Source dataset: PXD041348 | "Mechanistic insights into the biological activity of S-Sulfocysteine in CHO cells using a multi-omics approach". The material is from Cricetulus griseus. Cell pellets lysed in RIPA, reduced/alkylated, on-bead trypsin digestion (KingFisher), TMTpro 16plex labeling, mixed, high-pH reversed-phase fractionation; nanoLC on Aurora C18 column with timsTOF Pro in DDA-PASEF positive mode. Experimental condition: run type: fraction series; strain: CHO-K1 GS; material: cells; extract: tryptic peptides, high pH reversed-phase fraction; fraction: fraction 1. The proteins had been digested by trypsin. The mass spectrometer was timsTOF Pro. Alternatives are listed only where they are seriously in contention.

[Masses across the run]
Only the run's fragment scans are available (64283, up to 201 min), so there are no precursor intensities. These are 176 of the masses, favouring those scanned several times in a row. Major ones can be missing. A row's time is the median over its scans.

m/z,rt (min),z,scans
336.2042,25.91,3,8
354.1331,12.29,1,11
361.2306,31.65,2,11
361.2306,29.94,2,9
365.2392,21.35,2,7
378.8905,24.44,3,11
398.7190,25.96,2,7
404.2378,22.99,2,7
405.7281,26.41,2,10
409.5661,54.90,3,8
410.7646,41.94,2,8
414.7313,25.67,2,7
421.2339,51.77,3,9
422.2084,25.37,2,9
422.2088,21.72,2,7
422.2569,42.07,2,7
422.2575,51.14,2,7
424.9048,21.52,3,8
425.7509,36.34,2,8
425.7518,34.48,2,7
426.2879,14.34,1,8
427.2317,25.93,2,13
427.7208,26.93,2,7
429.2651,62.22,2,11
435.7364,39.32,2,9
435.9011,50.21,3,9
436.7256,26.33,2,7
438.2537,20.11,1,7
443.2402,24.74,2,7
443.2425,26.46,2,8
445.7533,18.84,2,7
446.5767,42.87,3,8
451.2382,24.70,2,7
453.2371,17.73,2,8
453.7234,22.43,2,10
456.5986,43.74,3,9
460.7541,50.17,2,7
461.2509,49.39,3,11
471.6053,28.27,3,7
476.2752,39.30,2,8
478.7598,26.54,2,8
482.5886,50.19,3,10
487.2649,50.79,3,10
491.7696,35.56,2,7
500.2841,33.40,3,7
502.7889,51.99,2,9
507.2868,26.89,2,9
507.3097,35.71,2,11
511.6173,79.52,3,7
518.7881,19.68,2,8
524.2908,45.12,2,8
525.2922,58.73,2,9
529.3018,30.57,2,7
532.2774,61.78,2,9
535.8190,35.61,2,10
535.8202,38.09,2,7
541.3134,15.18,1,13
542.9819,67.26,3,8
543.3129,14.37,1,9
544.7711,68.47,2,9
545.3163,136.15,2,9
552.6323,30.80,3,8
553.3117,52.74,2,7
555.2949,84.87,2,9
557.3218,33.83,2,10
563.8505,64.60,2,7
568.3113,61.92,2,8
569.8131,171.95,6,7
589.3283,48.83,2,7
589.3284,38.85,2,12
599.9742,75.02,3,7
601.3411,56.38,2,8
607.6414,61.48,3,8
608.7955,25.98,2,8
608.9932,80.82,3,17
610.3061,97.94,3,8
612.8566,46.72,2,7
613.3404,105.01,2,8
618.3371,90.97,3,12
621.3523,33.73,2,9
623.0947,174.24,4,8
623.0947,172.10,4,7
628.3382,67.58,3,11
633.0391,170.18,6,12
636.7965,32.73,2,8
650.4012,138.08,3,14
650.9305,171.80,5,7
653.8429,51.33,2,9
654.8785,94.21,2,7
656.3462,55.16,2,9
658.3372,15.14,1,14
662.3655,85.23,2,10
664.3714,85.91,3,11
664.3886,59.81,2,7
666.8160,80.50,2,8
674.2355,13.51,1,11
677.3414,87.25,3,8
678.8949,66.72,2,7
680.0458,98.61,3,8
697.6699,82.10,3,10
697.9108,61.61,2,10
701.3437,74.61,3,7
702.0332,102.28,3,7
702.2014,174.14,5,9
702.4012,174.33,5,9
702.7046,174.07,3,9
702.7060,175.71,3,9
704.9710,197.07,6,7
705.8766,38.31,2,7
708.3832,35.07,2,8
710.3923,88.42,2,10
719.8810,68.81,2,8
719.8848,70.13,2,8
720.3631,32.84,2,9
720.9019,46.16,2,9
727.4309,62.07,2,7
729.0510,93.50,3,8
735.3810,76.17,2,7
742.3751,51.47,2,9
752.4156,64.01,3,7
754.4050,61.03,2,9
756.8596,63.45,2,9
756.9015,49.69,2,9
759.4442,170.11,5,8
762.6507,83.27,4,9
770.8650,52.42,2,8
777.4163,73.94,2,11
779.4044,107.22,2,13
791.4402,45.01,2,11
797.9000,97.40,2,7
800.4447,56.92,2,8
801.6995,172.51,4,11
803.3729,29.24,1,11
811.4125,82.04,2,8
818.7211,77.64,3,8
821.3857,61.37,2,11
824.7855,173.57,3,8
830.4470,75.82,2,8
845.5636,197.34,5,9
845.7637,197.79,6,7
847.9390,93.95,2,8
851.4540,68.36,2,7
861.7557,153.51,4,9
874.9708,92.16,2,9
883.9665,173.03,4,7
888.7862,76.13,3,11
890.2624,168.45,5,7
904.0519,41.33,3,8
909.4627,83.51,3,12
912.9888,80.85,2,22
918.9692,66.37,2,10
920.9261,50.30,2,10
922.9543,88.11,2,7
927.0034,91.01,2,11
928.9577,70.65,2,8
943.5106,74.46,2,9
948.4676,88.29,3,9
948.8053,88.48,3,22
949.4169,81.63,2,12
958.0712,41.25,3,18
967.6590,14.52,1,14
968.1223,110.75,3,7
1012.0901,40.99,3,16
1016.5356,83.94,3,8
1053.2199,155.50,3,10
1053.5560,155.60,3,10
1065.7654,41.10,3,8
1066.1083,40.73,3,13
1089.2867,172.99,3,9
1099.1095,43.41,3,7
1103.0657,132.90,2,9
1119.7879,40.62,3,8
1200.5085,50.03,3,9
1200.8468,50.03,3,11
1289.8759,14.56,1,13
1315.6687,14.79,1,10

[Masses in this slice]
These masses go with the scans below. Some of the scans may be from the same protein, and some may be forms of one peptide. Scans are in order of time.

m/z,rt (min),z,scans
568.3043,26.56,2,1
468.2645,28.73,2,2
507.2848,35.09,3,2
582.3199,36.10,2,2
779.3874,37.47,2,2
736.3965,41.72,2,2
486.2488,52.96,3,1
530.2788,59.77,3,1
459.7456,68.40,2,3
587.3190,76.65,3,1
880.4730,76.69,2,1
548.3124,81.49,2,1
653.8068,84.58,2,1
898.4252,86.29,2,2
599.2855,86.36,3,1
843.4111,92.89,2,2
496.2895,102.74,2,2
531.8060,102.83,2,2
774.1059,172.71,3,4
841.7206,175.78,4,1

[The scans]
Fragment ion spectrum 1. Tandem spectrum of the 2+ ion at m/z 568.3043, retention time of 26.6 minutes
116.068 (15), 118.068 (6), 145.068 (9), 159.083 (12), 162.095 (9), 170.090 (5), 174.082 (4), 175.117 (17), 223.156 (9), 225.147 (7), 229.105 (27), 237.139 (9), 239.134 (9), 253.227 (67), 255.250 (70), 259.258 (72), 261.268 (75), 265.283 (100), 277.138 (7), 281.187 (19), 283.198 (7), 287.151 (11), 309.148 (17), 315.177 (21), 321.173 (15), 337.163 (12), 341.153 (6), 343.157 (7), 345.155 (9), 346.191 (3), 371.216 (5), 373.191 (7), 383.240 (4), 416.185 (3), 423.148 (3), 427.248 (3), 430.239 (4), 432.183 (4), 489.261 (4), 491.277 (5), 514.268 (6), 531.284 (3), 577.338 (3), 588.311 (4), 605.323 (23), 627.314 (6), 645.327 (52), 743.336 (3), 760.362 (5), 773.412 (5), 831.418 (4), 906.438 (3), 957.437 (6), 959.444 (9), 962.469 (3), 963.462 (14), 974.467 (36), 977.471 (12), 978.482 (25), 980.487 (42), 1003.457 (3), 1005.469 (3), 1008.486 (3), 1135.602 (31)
Ions assigned: y1 at 175.117; b2 at 491.277; y5-NH3 at 514.268; y5 at 531.284; y6 at 588.311; b4 at 605.323; y7-H2O at 627.314; y7 at 645.327; y8-NH3 at 743.336; y8 at 760.362; b6 at 773.412; prec at 1135.602
Putative peptide: [+304.2071]-ADGGPASTR (confidence 90%)
From: Solute carrier family 15 member 4 (Slc15a4, A0A8C2QG53)

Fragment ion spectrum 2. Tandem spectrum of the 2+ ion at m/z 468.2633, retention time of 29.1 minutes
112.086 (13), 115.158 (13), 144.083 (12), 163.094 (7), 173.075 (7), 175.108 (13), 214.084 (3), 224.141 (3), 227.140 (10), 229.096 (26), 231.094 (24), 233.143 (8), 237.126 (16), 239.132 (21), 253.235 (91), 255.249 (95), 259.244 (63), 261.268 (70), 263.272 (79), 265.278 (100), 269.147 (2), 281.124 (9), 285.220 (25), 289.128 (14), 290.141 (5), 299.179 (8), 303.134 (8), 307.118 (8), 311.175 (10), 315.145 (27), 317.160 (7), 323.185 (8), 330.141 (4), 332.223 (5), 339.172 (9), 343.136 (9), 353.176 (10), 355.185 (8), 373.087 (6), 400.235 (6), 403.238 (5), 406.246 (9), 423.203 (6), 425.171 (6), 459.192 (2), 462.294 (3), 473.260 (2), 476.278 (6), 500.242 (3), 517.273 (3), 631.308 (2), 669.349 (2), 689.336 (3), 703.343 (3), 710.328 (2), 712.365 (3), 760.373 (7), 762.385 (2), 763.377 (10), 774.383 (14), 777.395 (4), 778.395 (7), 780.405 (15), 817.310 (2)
Ions assigned: immonium R-NH3 at 112.086; y2 at 290.141; y3-NH3 at 330.141; b3 at 476.278; y5-NH3 at 500.242; y5 at 517.273
Putative peptide: [+304.2071]-GGGIGDR (confidence 90%)
From: 5-aminolevulinate synthase (Alas1, A0A8C2LBK4)

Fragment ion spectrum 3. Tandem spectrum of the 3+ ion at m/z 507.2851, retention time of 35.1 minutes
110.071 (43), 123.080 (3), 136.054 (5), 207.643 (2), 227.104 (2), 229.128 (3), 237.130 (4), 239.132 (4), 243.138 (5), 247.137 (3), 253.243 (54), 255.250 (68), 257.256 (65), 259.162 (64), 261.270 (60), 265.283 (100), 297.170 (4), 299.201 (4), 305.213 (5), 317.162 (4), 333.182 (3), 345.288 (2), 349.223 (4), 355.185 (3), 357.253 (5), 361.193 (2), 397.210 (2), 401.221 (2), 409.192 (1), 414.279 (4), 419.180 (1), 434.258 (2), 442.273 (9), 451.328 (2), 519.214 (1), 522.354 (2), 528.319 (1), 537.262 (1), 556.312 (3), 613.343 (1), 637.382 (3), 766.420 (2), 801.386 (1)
Ions assigned: immonium H at 110.071; tag ion at 305.213; a1 at 414.279; b1 at 442.273; y1 at 451.328; y2 at 522.354; a2 at 528.319; b2 at 556.312; y3 at 637.382; y4 at 766.420
Putative peptide: [+304.2071]-HNTPEDAK[+304.2071] (confidence 90%)
From: Dolichyl-diphosphooligosaccharide--protein glycosyltransferase subunit STT3A (Stt3a, A0A9J7JKB1)

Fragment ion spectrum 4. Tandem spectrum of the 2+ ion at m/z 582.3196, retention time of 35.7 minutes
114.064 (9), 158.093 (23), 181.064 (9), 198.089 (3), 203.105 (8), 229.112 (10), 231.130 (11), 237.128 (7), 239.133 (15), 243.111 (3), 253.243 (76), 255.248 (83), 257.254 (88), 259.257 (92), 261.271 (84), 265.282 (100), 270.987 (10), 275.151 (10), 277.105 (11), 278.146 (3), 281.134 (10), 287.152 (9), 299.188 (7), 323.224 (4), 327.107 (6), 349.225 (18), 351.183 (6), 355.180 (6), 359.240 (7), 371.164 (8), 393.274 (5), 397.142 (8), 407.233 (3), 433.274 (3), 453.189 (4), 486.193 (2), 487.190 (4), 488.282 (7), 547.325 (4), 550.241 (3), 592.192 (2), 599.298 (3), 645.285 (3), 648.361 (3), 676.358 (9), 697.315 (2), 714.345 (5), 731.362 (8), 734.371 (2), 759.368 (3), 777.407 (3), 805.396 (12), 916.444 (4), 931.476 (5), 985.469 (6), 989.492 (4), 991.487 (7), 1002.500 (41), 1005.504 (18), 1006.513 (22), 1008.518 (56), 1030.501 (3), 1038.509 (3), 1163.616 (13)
Ions assigned: y1-NH3 at 158.093; y3 at 359.240; b1 at 433.274; y4 at 488.282; b2 at 547.325; a3 at 648.361; b3 at 676.358; y6-NH3 at 714.345; y6 at 731.362; a4 at 777.407; b4 at 805.396
Putative peptide: [+304.2071]-QNEELAR (confidence 90%)
From: Transmembrane protein 51 (Tmem51, A0A3L7I9H4)

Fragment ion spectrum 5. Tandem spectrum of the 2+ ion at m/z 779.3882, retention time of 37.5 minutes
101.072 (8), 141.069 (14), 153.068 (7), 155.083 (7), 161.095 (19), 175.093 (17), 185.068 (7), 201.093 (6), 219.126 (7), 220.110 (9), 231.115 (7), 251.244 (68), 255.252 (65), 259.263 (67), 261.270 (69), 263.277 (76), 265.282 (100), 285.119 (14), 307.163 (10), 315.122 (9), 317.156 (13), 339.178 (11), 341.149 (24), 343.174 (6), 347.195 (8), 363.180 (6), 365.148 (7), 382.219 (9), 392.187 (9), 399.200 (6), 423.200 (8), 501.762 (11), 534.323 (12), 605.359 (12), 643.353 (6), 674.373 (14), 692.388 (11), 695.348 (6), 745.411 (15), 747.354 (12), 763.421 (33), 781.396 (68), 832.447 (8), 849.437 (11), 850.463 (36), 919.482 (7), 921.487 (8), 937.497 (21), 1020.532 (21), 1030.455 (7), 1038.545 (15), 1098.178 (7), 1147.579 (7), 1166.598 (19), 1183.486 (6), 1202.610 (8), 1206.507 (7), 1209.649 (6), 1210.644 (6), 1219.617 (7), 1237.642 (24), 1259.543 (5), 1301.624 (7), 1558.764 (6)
Ions assigned: immonium Q at 101.072; b3 at 534.323; b4 at 605.359; b5-H2O at 674.373; b5 at 692.388; b6-H2O at 745.411; b6 at 763.421; b7-H2O at 832.447; b7 at 850.463; b8-H2O at 919.482; b8 at 937.497; b9-H2O at 1020.532; b9 at 1038.545; b10 at 1166.598; a11 at 1209.649; a11+i at 1210.644; b11-H2O at 1219.617; b11 at 1237.642
Putative peptide: [+304.2071]-ATGASASSTQATSN (confidence 99%)
From: Leucine-rich repeat and calponin homology domain-containing protein 4 (Lrch4, A0A3L7HPC6)

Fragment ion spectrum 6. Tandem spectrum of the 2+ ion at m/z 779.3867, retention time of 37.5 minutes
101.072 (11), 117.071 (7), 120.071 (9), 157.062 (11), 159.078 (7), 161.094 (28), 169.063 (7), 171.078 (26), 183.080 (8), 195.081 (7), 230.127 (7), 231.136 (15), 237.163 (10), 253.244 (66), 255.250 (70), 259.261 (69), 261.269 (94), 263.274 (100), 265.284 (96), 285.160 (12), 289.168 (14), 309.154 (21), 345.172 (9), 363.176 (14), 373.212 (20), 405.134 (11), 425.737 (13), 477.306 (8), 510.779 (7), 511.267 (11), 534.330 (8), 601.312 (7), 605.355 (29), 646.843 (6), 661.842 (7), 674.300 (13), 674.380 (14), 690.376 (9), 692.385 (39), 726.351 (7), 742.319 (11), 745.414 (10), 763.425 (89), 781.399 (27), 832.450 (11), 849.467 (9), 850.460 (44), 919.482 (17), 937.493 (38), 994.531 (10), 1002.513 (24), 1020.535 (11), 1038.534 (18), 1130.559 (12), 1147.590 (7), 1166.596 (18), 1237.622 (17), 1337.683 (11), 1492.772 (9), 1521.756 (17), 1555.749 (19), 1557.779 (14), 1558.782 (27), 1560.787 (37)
Same precursor as scan 5 and at about the same time. The peaks in common include that scan's b4, b5, b6, b7, b8, b9, b10 and b11.
Ions assigned: immonium Q at 101.072; b2 at 477.306; b3 at 534.330; b4 at 605.355; b5-H2O at 674.380; b5 at 692.385; b6-H2O at 745.414; b6 at 763.425; b7-H2O at 832.450; b7 at 850.460; b8-H2O at 919.482; b8 at 937.493; b9-H2O at 1020.535; b9 at 1038.534; b10 at 1166.596; b11 at 1237.622
Putative peptide: [+304.2071]-ATGASASSTQATSN (confidence 99%)
From: Leucine-rich repeat and calponin homology domain-containing protein 4 (Lrch4, A0A3L7HPC6)

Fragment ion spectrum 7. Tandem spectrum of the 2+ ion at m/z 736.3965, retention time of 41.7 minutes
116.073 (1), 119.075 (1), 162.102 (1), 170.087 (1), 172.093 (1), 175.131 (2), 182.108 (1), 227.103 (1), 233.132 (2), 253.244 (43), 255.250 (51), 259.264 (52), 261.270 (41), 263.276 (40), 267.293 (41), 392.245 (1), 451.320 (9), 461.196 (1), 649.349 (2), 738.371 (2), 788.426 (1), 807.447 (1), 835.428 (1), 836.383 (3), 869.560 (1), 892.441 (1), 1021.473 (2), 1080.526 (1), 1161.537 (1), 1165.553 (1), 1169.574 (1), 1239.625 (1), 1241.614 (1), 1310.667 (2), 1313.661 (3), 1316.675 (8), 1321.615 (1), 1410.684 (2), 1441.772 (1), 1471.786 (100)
Ions assigned: b1 at 392.245; y1 at 451.320; b4 at 649.349; b6 at 835.428; b7 at 892.441; b8 at 1021.473; prec at 1471.786
Putative peptide: [+304.2071]-SAGEGEGEK[+304.2071] (confidence 90%)
From: Spliceosome-associated protein CWC27 homolog (Cwc27, G3HXI0)

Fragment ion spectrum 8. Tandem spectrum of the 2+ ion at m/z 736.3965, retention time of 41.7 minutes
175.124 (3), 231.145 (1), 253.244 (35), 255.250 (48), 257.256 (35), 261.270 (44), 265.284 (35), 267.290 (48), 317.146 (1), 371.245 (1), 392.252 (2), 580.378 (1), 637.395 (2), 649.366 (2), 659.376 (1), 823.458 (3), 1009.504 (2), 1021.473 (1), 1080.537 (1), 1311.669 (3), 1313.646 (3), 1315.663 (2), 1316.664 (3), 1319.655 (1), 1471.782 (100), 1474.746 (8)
Ions assigned: b1 at 392.252; y3 at 637.395; y5 at 823.458; y7 at 1009.504; b8 at 1021.473; y8 at 1080.537
Putative peptide: [+304.2071]-SAGEGEGEK[+304.2071] (confidence 90%)
From: Spliceosome-associated protein CWC27 homolog (Cwc27, G3HXI0)

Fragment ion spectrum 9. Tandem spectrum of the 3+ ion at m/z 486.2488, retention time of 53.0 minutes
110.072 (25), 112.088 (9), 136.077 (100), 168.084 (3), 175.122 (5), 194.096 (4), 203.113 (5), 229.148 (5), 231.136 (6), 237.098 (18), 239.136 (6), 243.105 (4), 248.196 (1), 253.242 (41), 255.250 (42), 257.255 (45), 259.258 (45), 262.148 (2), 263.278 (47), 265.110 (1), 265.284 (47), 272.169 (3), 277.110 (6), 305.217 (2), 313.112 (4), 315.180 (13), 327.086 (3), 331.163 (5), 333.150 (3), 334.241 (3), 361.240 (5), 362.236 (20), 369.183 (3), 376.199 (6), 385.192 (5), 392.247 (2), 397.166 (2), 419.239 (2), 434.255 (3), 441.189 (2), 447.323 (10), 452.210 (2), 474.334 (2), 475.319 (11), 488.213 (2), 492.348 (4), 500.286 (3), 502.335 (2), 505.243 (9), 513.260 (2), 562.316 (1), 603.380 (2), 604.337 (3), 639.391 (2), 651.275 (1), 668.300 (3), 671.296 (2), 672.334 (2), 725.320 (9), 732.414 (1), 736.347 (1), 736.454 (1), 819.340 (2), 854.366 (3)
Ions assigned: immonium R-NH3 at 112.088; immonium Y at 136.077; y1 at 175.122; y2 at 262.148; tag ion at 305.217; a1 at 334.241; b1 at 362.236; y3 at 376.199; a2 at 447.323; b2 at 475.319; y4-NH3 at 488.213; y4 at 505.243; b3 at 603.380; y5-NH3 at 651.275; y5 at 668.300; y6 at 725.320; b4 at 732.414; y7 at 854.366
Putative peptide: [+304.2071]-GLQEGYENSR (confidence 99%)
From: (E3-independent) E2 ubiquitin-conjugating enzyme (Ube2o, A0A8C2LDX5)

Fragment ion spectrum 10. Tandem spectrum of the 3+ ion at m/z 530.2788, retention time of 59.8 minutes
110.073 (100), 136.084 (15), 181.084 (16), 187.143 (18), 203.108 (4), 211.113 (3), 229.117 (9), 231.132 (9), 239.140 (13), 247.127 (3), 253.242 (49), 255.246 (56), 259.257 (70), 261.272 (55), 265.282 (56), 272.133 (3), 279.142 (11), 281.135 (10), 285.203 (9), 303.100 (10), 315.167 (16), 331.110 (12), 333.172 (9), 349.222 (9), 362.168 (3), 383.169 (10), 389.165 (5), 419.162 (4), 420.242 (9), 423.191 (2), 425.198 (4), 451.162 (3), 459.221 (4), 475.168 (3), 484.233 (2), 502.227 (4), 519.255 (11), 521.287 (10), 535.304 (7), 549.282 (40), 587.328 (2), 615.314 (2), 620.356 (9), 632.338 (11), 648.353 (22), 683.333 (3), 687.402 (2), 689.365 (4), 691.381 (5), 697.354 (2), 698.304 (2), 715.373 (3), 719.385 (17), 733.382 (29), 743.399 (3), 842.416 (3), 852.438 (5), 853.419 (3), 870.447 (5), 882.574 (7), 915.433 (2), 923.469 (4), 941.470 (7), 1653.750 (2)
Ions assigned: immonium H at 110.073; y2-NH3 at 272.133; b1 at 420.242; y4-NH3 at 502.227; y4 at 519.255; a2 at 521.287; b2 at 549.282; y5-NH3 at 615.314; a3 at 620.356; y5 at 632.338; b3 at 648.353; y6-H2O at 715.373; b4 at 719.385; y6 at 733.382; y7-H2O at 852.438; y7-NH3 at 853.419; y7 at 870.447; y8-H2O at 923.469; y8 at 941.470
Putative peptide: [+304.2071]-DEVAHTLTENR (confidence 99%)
From: RAC-alpha serine/threonine-protein kinase (Akt1, A0A9J7GY39)

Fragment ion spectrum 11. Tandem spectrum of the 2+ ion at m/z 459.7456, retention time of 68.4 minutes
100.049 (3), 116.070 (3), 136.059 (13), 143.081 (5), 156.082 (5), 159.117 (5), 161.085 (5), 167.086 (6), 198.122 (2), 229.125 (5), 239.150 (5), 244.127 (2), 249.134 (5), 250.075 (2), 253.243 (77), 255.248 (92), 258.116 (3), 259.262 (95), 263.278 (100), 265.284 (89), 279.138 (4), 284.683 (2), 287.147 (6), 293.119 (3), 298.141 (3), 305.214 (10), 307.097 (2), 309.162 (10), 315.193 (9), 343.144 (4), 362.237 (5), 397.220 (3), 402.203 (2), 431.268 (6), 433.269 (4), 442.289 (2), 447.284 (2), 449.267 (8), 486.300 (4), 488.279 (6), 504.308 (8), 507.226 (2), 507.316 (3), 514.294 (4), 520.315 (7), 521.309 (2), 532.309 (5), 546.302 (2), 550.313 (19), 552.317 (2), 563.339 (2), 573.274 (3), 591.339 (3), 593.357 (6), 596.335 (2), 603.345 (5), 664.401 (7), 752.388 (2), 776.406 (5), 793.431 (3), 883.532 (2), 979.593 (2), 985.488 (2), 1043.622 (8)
Ions assigned: none made
Putative peptide: unassigned

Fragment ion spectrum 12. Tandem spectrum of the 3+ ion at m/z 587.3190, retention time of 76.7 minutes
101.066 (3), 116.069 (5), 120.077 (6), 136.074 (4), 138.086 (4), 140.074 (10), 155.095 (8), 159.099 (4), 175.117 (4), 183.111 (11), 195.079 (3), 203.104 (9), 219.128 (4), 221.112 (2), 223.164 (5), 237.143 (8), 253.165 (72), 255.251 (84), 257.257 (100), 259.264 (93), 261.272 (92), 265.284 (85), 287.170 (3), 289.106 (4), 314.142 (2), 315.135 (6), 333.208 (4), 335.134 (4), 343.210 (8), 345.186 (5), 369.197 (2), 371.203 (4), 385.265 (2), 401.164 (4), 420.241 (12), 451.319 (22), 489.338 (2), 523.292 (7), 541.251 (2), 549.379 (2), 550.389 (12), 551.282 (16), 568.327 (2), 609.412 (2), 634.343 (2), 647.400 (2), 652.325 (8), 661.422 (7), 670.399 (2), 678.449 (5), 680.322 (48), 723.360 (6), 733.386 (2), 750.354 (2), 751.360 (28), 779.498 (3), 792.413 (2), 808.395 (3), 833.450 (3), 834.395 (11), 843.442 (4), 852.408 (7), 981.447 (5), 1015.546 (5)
Ions assigned: b1 at 420.241; y1 at 451.319; a2 at 523.292; y2 at 550.389; b2 at 551.282; a3 at 652.325; y3-NH3 at 661.422; y3 at 678.449; b3 at 680.322; b4 at 751.360; y4 at 779.498; b5-H2O at 834.395; b5 at 852.408; b6 at 981.447
Putative peptide: [+304.2071]-DMEATETQVK[+304.2071] (confidence 99%)
From: Transforming growth factor, beta receptor associated protein 1 (Tgfbrap1, A0A8C2LAI4)

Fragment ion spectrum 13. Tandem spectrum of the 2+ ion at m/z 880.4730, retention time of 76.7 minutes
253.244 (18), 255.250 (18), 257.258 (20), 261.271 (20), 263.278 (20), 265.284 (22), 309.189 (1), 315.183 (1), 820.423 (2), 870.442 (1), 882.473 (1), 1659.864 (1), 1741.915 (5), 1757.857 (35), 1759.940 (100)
Ions assigned: prec at 1759.940
Putative peptide: [+304.2071]-DMEATETQVK[+304.2071] (confidence 60%); none of these (confidence 40%)
From: Transforming growth factor, beta receptor associated protein 1 (Tgfbrap1, A0A8C2LAI4), if the peptide is right

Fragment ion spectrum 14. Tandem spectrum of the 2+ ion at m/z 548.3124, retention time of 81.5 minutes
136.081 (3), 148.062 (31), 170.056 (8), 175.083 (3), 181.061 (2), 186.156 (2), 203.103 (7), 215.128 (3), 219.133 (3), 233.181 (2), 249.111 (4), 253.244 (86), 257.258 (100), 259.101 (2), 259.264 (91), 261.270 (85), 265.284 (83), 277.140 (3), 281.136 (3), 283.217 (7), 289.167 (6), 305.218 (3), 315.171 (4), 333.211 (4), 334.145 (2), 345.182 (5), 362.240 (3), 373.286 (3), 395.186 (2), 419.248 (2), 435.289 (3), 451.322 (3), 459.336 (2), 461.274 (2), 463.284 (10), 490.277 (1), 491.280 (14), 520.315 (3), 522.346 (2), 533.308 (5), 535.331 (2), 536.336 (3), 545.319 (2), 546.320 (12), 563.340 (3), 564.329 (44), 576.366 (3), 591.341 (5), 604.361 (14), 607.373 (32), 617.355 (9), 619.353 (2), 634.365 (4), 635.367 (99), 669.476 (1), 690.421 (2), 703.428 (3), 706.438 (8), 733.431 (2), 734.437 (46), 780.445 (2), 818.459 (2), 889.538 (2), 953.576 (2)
Ions assigned: y1 at 148.062; y2 at 249.111; b1 at 362.240; a2 at 435.289; b2 at 463.284; a3 at 536.336; b3-H2O at 546.320; b3 at 564.329; a4 at 607.373; b4-H2O at 617.355; b4 at 635.367; a5 at 706.438; b5 at 734.437
Putative peptide: [+304.2071]-GTTAVLTE (confidence 99%)
From: Proteasome subunit beta (Psmb7, G3I9D3)

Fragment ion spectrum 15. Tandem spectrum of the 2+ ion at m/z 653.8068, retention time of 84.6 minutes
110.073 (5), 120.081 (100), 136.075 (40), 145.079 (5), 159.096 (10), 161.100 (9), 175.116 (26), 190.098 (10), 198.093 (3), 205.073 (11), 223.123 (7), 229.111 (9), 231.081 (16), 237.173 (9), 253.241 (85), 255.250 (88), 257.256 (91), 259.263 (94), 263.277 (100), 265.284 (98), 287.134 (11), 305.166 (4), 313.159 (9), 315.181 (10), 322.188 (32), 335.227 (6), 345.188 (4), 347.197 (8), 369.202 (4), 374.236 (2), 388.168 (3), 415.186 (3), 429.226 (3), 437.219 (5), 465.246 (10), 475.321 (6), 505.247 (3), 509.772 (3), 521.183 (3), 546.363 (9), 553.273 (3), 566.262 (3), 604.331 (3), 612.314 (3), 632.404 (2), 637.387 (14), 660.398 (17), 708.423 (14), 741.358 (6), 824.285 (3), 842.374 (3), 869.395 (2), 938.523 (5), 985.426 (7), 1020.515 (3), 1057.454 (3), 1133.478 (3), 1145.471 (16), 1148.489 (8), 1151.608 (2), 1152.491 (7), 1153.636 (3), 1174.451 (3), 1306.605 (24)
Ions assigned: immonium F at 120.081; y2 at 322.188; y3 at 437.219; b1 at 465.246; y4 at 566.262; b2 at 612.314; b3 at 741.358; y6 at 842.374; b5 at 985.426; prec at 1306.605
Putative peptide: [+304.2071]-C[+57.0215]FEEDFR (confidence 99%)
From: Striatin-interacting protein 1 (Strip1, A0A9J7J9C3)

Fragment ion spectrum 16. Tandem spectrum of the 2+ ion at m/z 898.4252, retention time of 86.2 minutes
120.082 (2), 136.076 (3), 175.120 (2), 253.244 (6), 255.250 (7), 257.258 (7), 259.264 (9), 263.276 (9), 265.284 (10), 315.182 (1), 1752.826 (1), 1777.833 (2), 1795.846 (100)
Ions assigned: immonium F at 120.082; immonium Y at 136.076; y1 at 175.120; prec at 1795.846
Putative peptide: [+304.2071]-ENDYYTPTGEFR (confidence 60%); none of these (confidence 40%)
From: Dolichyl-diphosphooligosaccharide--protein glycosyltransferase subunit STT3A (Stt3a, A0A9J7JKB1), if the peptide is right

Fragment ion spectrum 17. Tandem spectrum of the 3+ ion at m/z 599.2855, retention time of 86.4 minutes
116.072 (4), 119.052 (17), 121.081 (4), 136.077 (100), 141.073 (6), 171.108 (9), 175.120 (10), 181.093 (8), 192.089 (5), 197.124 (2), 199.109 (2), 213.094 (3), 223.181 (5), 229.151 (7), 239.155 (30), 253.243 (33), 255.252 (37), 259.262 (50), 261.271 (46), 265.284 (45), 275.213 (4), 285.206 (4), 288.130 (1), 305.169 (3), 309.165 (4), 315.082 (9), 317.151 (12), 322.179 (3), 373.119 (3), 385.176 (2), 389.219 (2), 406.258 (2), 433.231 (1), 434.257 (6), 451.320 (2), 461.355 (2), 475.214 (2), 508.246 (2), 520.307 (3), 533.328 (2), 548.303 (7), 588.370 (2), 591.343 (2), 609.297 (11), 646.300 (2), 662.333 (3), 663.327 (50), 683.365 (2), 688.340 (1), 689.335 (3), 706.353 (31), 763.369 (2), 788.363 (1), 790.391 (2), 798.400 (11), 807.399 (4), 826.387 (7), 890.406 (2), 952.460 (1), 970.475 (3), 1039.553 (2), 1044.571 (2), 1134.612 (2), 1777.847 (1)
Ions assigned: immonium Y at 136.077; y1 at 175.120; a1 at 406.258; b1 at 434.257; y4 at 508.246; a2 at 520.307; b2 at 548.303; y5 at 609.297; b3-NH3 at 646.300; b3 at 663.327; y6-H2O at 688.340; y6-NH3 at 689.335; y6 at 706.353; a4 at 798.400; y7 at 807.399; b4 at 826.387; y8-H2O at 952.460; y8 at 970.475
Putative peptide: [+304.2071]-ENDYYTPTGEFR (confidence 99%)
From: Dolichyl-diphosphooligosaccharide--protein glycosyltransferase subunit STT3A (Stt3a, A0A9J7JKB1)

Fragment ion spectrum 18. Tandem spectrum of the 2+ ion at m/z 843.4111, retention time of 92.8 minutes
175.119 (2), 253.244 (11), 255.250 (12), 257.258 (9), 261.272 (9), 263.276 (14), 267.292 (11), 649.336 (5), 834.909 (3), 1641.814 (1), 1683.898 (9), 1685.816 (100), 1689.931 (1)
Ions assigned: y1 at 175.119; b3 at 649.336; prec-NH3(2+) at 834.909; prec at 1685.816
Putative peptide: [+304.2071]-NTEIC[+57.0215]DELMTR (confidence 60%); none of these (confidence 40%)
From: 5-aminolevulinate synthase (Alas1, A0A8C2LBK4), if the peptide is right

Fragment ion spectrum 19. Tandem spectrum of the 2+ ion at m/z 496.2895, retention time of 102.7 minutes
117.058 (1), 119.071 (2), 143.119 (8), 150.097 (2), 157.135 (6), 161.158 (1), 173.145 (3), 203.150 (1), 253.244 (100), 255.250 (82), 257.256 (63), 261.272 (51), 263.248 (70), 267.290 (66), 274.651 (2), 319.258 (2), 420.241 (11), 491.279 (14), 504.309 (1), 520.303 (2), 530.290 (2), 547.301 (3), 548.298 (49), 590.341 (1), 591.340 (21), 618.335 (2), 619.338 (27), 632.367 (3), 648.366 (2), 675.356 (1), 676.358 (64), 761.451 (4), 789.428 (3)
Ions assigned: b1 at 420.241; b2 at 491.279; a3 at 520.303; b3-H2O at 530.290; b3 at 548.298; a4 at 591.340; b4 at 619.338; a5 at 648.366; b5 at 676.358
Putative peptide: [+304.2071]-DAGAGLLA (confidence 98%)
From: Dolichyl-diphosphooligosaccharide--protein glycosyltransferase subunit STT3A (Stt3a, A0A9J7JKB1)

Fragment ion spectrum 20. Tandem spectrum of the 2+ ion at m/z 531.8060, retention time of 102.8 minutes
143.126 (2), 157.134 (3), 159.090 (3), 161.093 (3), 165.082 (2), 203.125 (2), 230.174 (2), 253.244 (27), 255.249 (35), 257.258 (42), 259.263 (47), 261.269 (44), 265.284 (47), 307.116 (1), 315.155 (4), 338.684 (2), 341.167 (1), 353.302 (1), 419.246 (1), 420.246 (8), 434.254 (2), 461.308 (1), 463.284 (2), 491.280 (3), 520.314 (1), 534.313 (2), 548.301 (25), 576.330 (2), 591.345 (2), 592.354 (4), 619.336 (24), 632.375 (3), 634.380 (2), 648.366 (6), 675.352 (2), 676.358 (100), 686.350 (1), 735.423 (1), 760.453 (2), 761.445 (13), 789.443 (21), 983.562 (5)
Relative to scan 19, the neutral mass is about 71.03 Da heavier. The peaks in common include that scan's b1, b2, b3, b4 and b5.
Ions assigned: y2 at 161.093; b1 at 420.246; a2 at 463.284; b2 at 491.280; a3 at 520.314; b3 at 548.301; a4 at 591.345; b4 at 619.336; a5 at 648.366; b5 at 676.358; a6 at 761.445; b6 at 789.443
Putative peptide: [+304.2071]-DAGAGLLAA (confidence 99%)
From: Dolichyl-diphosphooligosaccharide--protein glycosyltransferase subunit STT3A (Stt3a, A0A9J7JKB1)

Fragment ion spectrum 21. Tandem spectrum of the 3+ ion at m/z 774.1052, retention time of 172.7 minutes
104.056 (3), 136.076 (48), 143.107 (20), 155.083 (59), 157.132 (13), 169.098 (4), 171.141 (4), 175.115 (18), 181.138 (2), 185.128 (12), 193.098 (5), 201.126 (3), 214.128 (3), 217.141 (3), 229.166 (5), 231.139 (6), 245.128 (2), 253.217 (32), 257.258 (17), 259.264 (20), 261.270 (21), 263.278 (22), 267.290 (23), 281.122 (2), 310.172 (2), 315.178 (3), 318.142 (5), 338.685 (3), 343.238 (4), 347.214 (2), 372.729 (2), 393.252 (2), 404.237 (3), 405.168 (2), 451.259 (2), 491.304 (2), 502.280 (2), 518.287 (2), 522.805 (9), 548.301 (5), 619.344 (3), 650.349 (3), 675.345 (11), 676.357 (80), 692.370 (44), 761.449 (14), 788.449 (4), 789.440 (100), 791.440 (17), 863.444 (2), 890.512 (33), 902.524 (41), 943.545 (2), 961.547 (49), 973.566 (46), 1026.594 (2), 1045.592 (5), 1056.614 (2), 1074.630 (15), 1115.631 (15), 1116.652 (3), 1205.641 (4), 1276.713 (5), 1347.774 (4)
Compared with scan 20, the neutral mass is about 1257.70 Da heavier. The peaks in common include scan 20's b3, b4, b5 and b6.
Ions assigned: immonium Y at 136.076; int PG at 155.083; int LA-CO at 157.132; int LA at 185.128; y2-NH3 at 245.128; int PGY at 318.142; b3 at 548.301; b4 at 619.344; y6-NH3 at 675.345; b5 at 676.357; y6 at 692.370; a6 at 761.449; b6 at 789.440; y7 at 791.440; y8 at 890.512; b7 at 902.524; y9-H2O at 943.545; y9 at 961.547; b8 at 973.566; b9-H2O at 1026.594; y10-H2O at 1056.614; y10 at 1074.630; b10 at 1115.631; y12 at 1276.713
Putative peptide: [+304.2071]-DAGAGLLAAAMIAVVPGYISR (confidence 99%)
From: Dolichyl-diphosphooligosaccharide--protein glycosyltransferase subunit STT3A (Stt3a, A0A9J7JKB1)

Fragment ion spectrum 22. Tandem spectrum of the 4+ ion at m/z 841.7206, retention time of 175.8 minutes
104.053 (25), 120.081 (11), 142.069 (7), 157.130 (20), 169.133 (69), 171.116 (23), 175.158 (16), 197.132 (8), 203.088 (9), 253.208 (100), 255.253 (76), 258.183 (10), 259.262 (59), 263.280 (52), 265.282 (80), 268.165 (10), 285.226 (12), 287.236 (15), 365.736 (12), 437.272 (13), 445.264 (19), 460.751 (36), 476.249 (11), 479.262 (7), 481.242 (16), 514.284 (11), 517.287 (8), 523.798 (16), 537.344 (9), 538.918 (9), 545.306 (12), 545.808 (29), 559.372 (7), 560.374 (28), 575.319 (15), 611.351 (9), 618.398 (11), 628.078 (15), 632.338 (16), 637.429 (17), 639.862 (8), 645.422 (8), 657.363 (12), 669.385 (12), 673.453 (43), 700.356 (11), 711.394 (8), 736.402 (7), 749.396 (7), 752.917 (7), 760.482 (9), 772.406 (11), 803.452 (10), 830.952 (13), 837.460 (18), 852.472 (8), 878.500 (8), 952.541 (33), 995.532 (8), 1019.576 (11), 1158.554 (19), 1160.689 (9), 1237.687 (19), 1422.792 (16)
Ions assigned: immonium M at 104.053; b3 at 560.374; b4 at 673.453; y3 at 711.394; b5 at 760.482; prec-NH3(4+) at 837.460; y6 at 952.541
Putative peptide: [+304.2071]-GVVISEEAATAAIQGAVAMAAPVAGLMEK[+304.2071] (confidence 50%); none of these (confidence 50%)
From: (E3-independent) E2 ubiquitin-conjugating enzyme (Ube2o, A0A8C2LDX5), if the peptide is right

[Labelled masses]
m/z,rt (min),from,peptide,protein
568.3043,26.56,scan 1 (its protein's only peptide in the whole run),[+304.2071]-ADGGPASTR,Slc15a4 (rests on one peptide)
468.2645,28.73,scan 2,[+304.2071]-GGGIGDR,Alas1
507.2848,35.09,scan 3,[+304.2071]-HNTPEDAK[+304.2071],Stt3a
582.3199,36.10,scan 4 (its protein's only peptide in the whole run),[+304.2071]-QNEELAR,Tmem51 (rests on one peptide)
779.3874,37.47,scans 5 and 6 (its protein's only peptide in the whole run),[+304.2071]-ATGASASSTQATSN,Lrch4 (rests on one peptide)
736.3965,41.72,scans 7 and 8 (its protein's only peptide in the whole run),[+304.2071]-SAGEGEGEK[+304.2071],Cwc27 (rests on one peptide)
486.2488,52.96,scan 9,[+304.2071]-GLQEGYENSR,Ube2o
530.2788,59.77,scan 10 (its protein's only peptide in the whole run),[+304.2071]-DEVAHTLTENR,Akt1 (rests on one peptide)
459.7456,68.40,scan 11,unlabelled,-
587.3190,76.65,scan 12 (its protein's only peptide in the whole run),[+304.2071]-DMEATETQVK[+304.2071],Tgfbrap1 (rests on one peptide)
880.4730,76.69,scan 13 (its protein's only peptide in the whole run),[+304.2071]-DMEATETQVK[+304.2071] (uncertain),"Tgfbrap1, if the peptide is right (rests on one peptide)"
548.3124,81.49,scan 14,[+304.2071]-GTTAVLTE,Psmb7
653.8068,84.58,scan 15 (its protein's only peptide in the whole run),[+304.2071]-C[+57.0215]FEEDFR,Strip1 (rests on one peptide)
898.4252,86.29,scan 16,[+304.2071]-ENDYYTPTGEFR (uncertain),"Stt3a, if the peptide is right"
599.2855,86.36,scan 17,[+304.2071]-ENDYYTPTGEFR,Stt3a
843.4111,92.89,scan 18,[+304.2071]-NTEIC[+57.0215]DELMTR (uncertain),"Alas1, if the peptide is right"
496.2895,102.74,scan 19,[+304.2071]-DAGAGLLA,Stt3a
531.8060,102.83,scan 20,[+304.2071]-DAGAGLLAA,Stt3a
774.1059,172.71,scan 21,[+304.2071]-DAGAGLLAAAMIAVVPGYISR,Stt3a
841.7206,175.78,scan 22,[+304.2071]-GVVISEEAATAAIQGAVAMAAPVAGLMEK[+304.2071] (uncertain),"Ube2o, if the peptide is right"

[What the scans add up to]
- Scans 3, 17, 19, 20 and 21: 5 peptides of Dolichyl-diphosphooligosaccharide--protein glycosyltransferase subunit STT3A (Stt3a, A0A9J7JKB1). These scans cover residues 188-208, 562-569 and 662-673 of its 753 residues. Scan 16 may belong here too.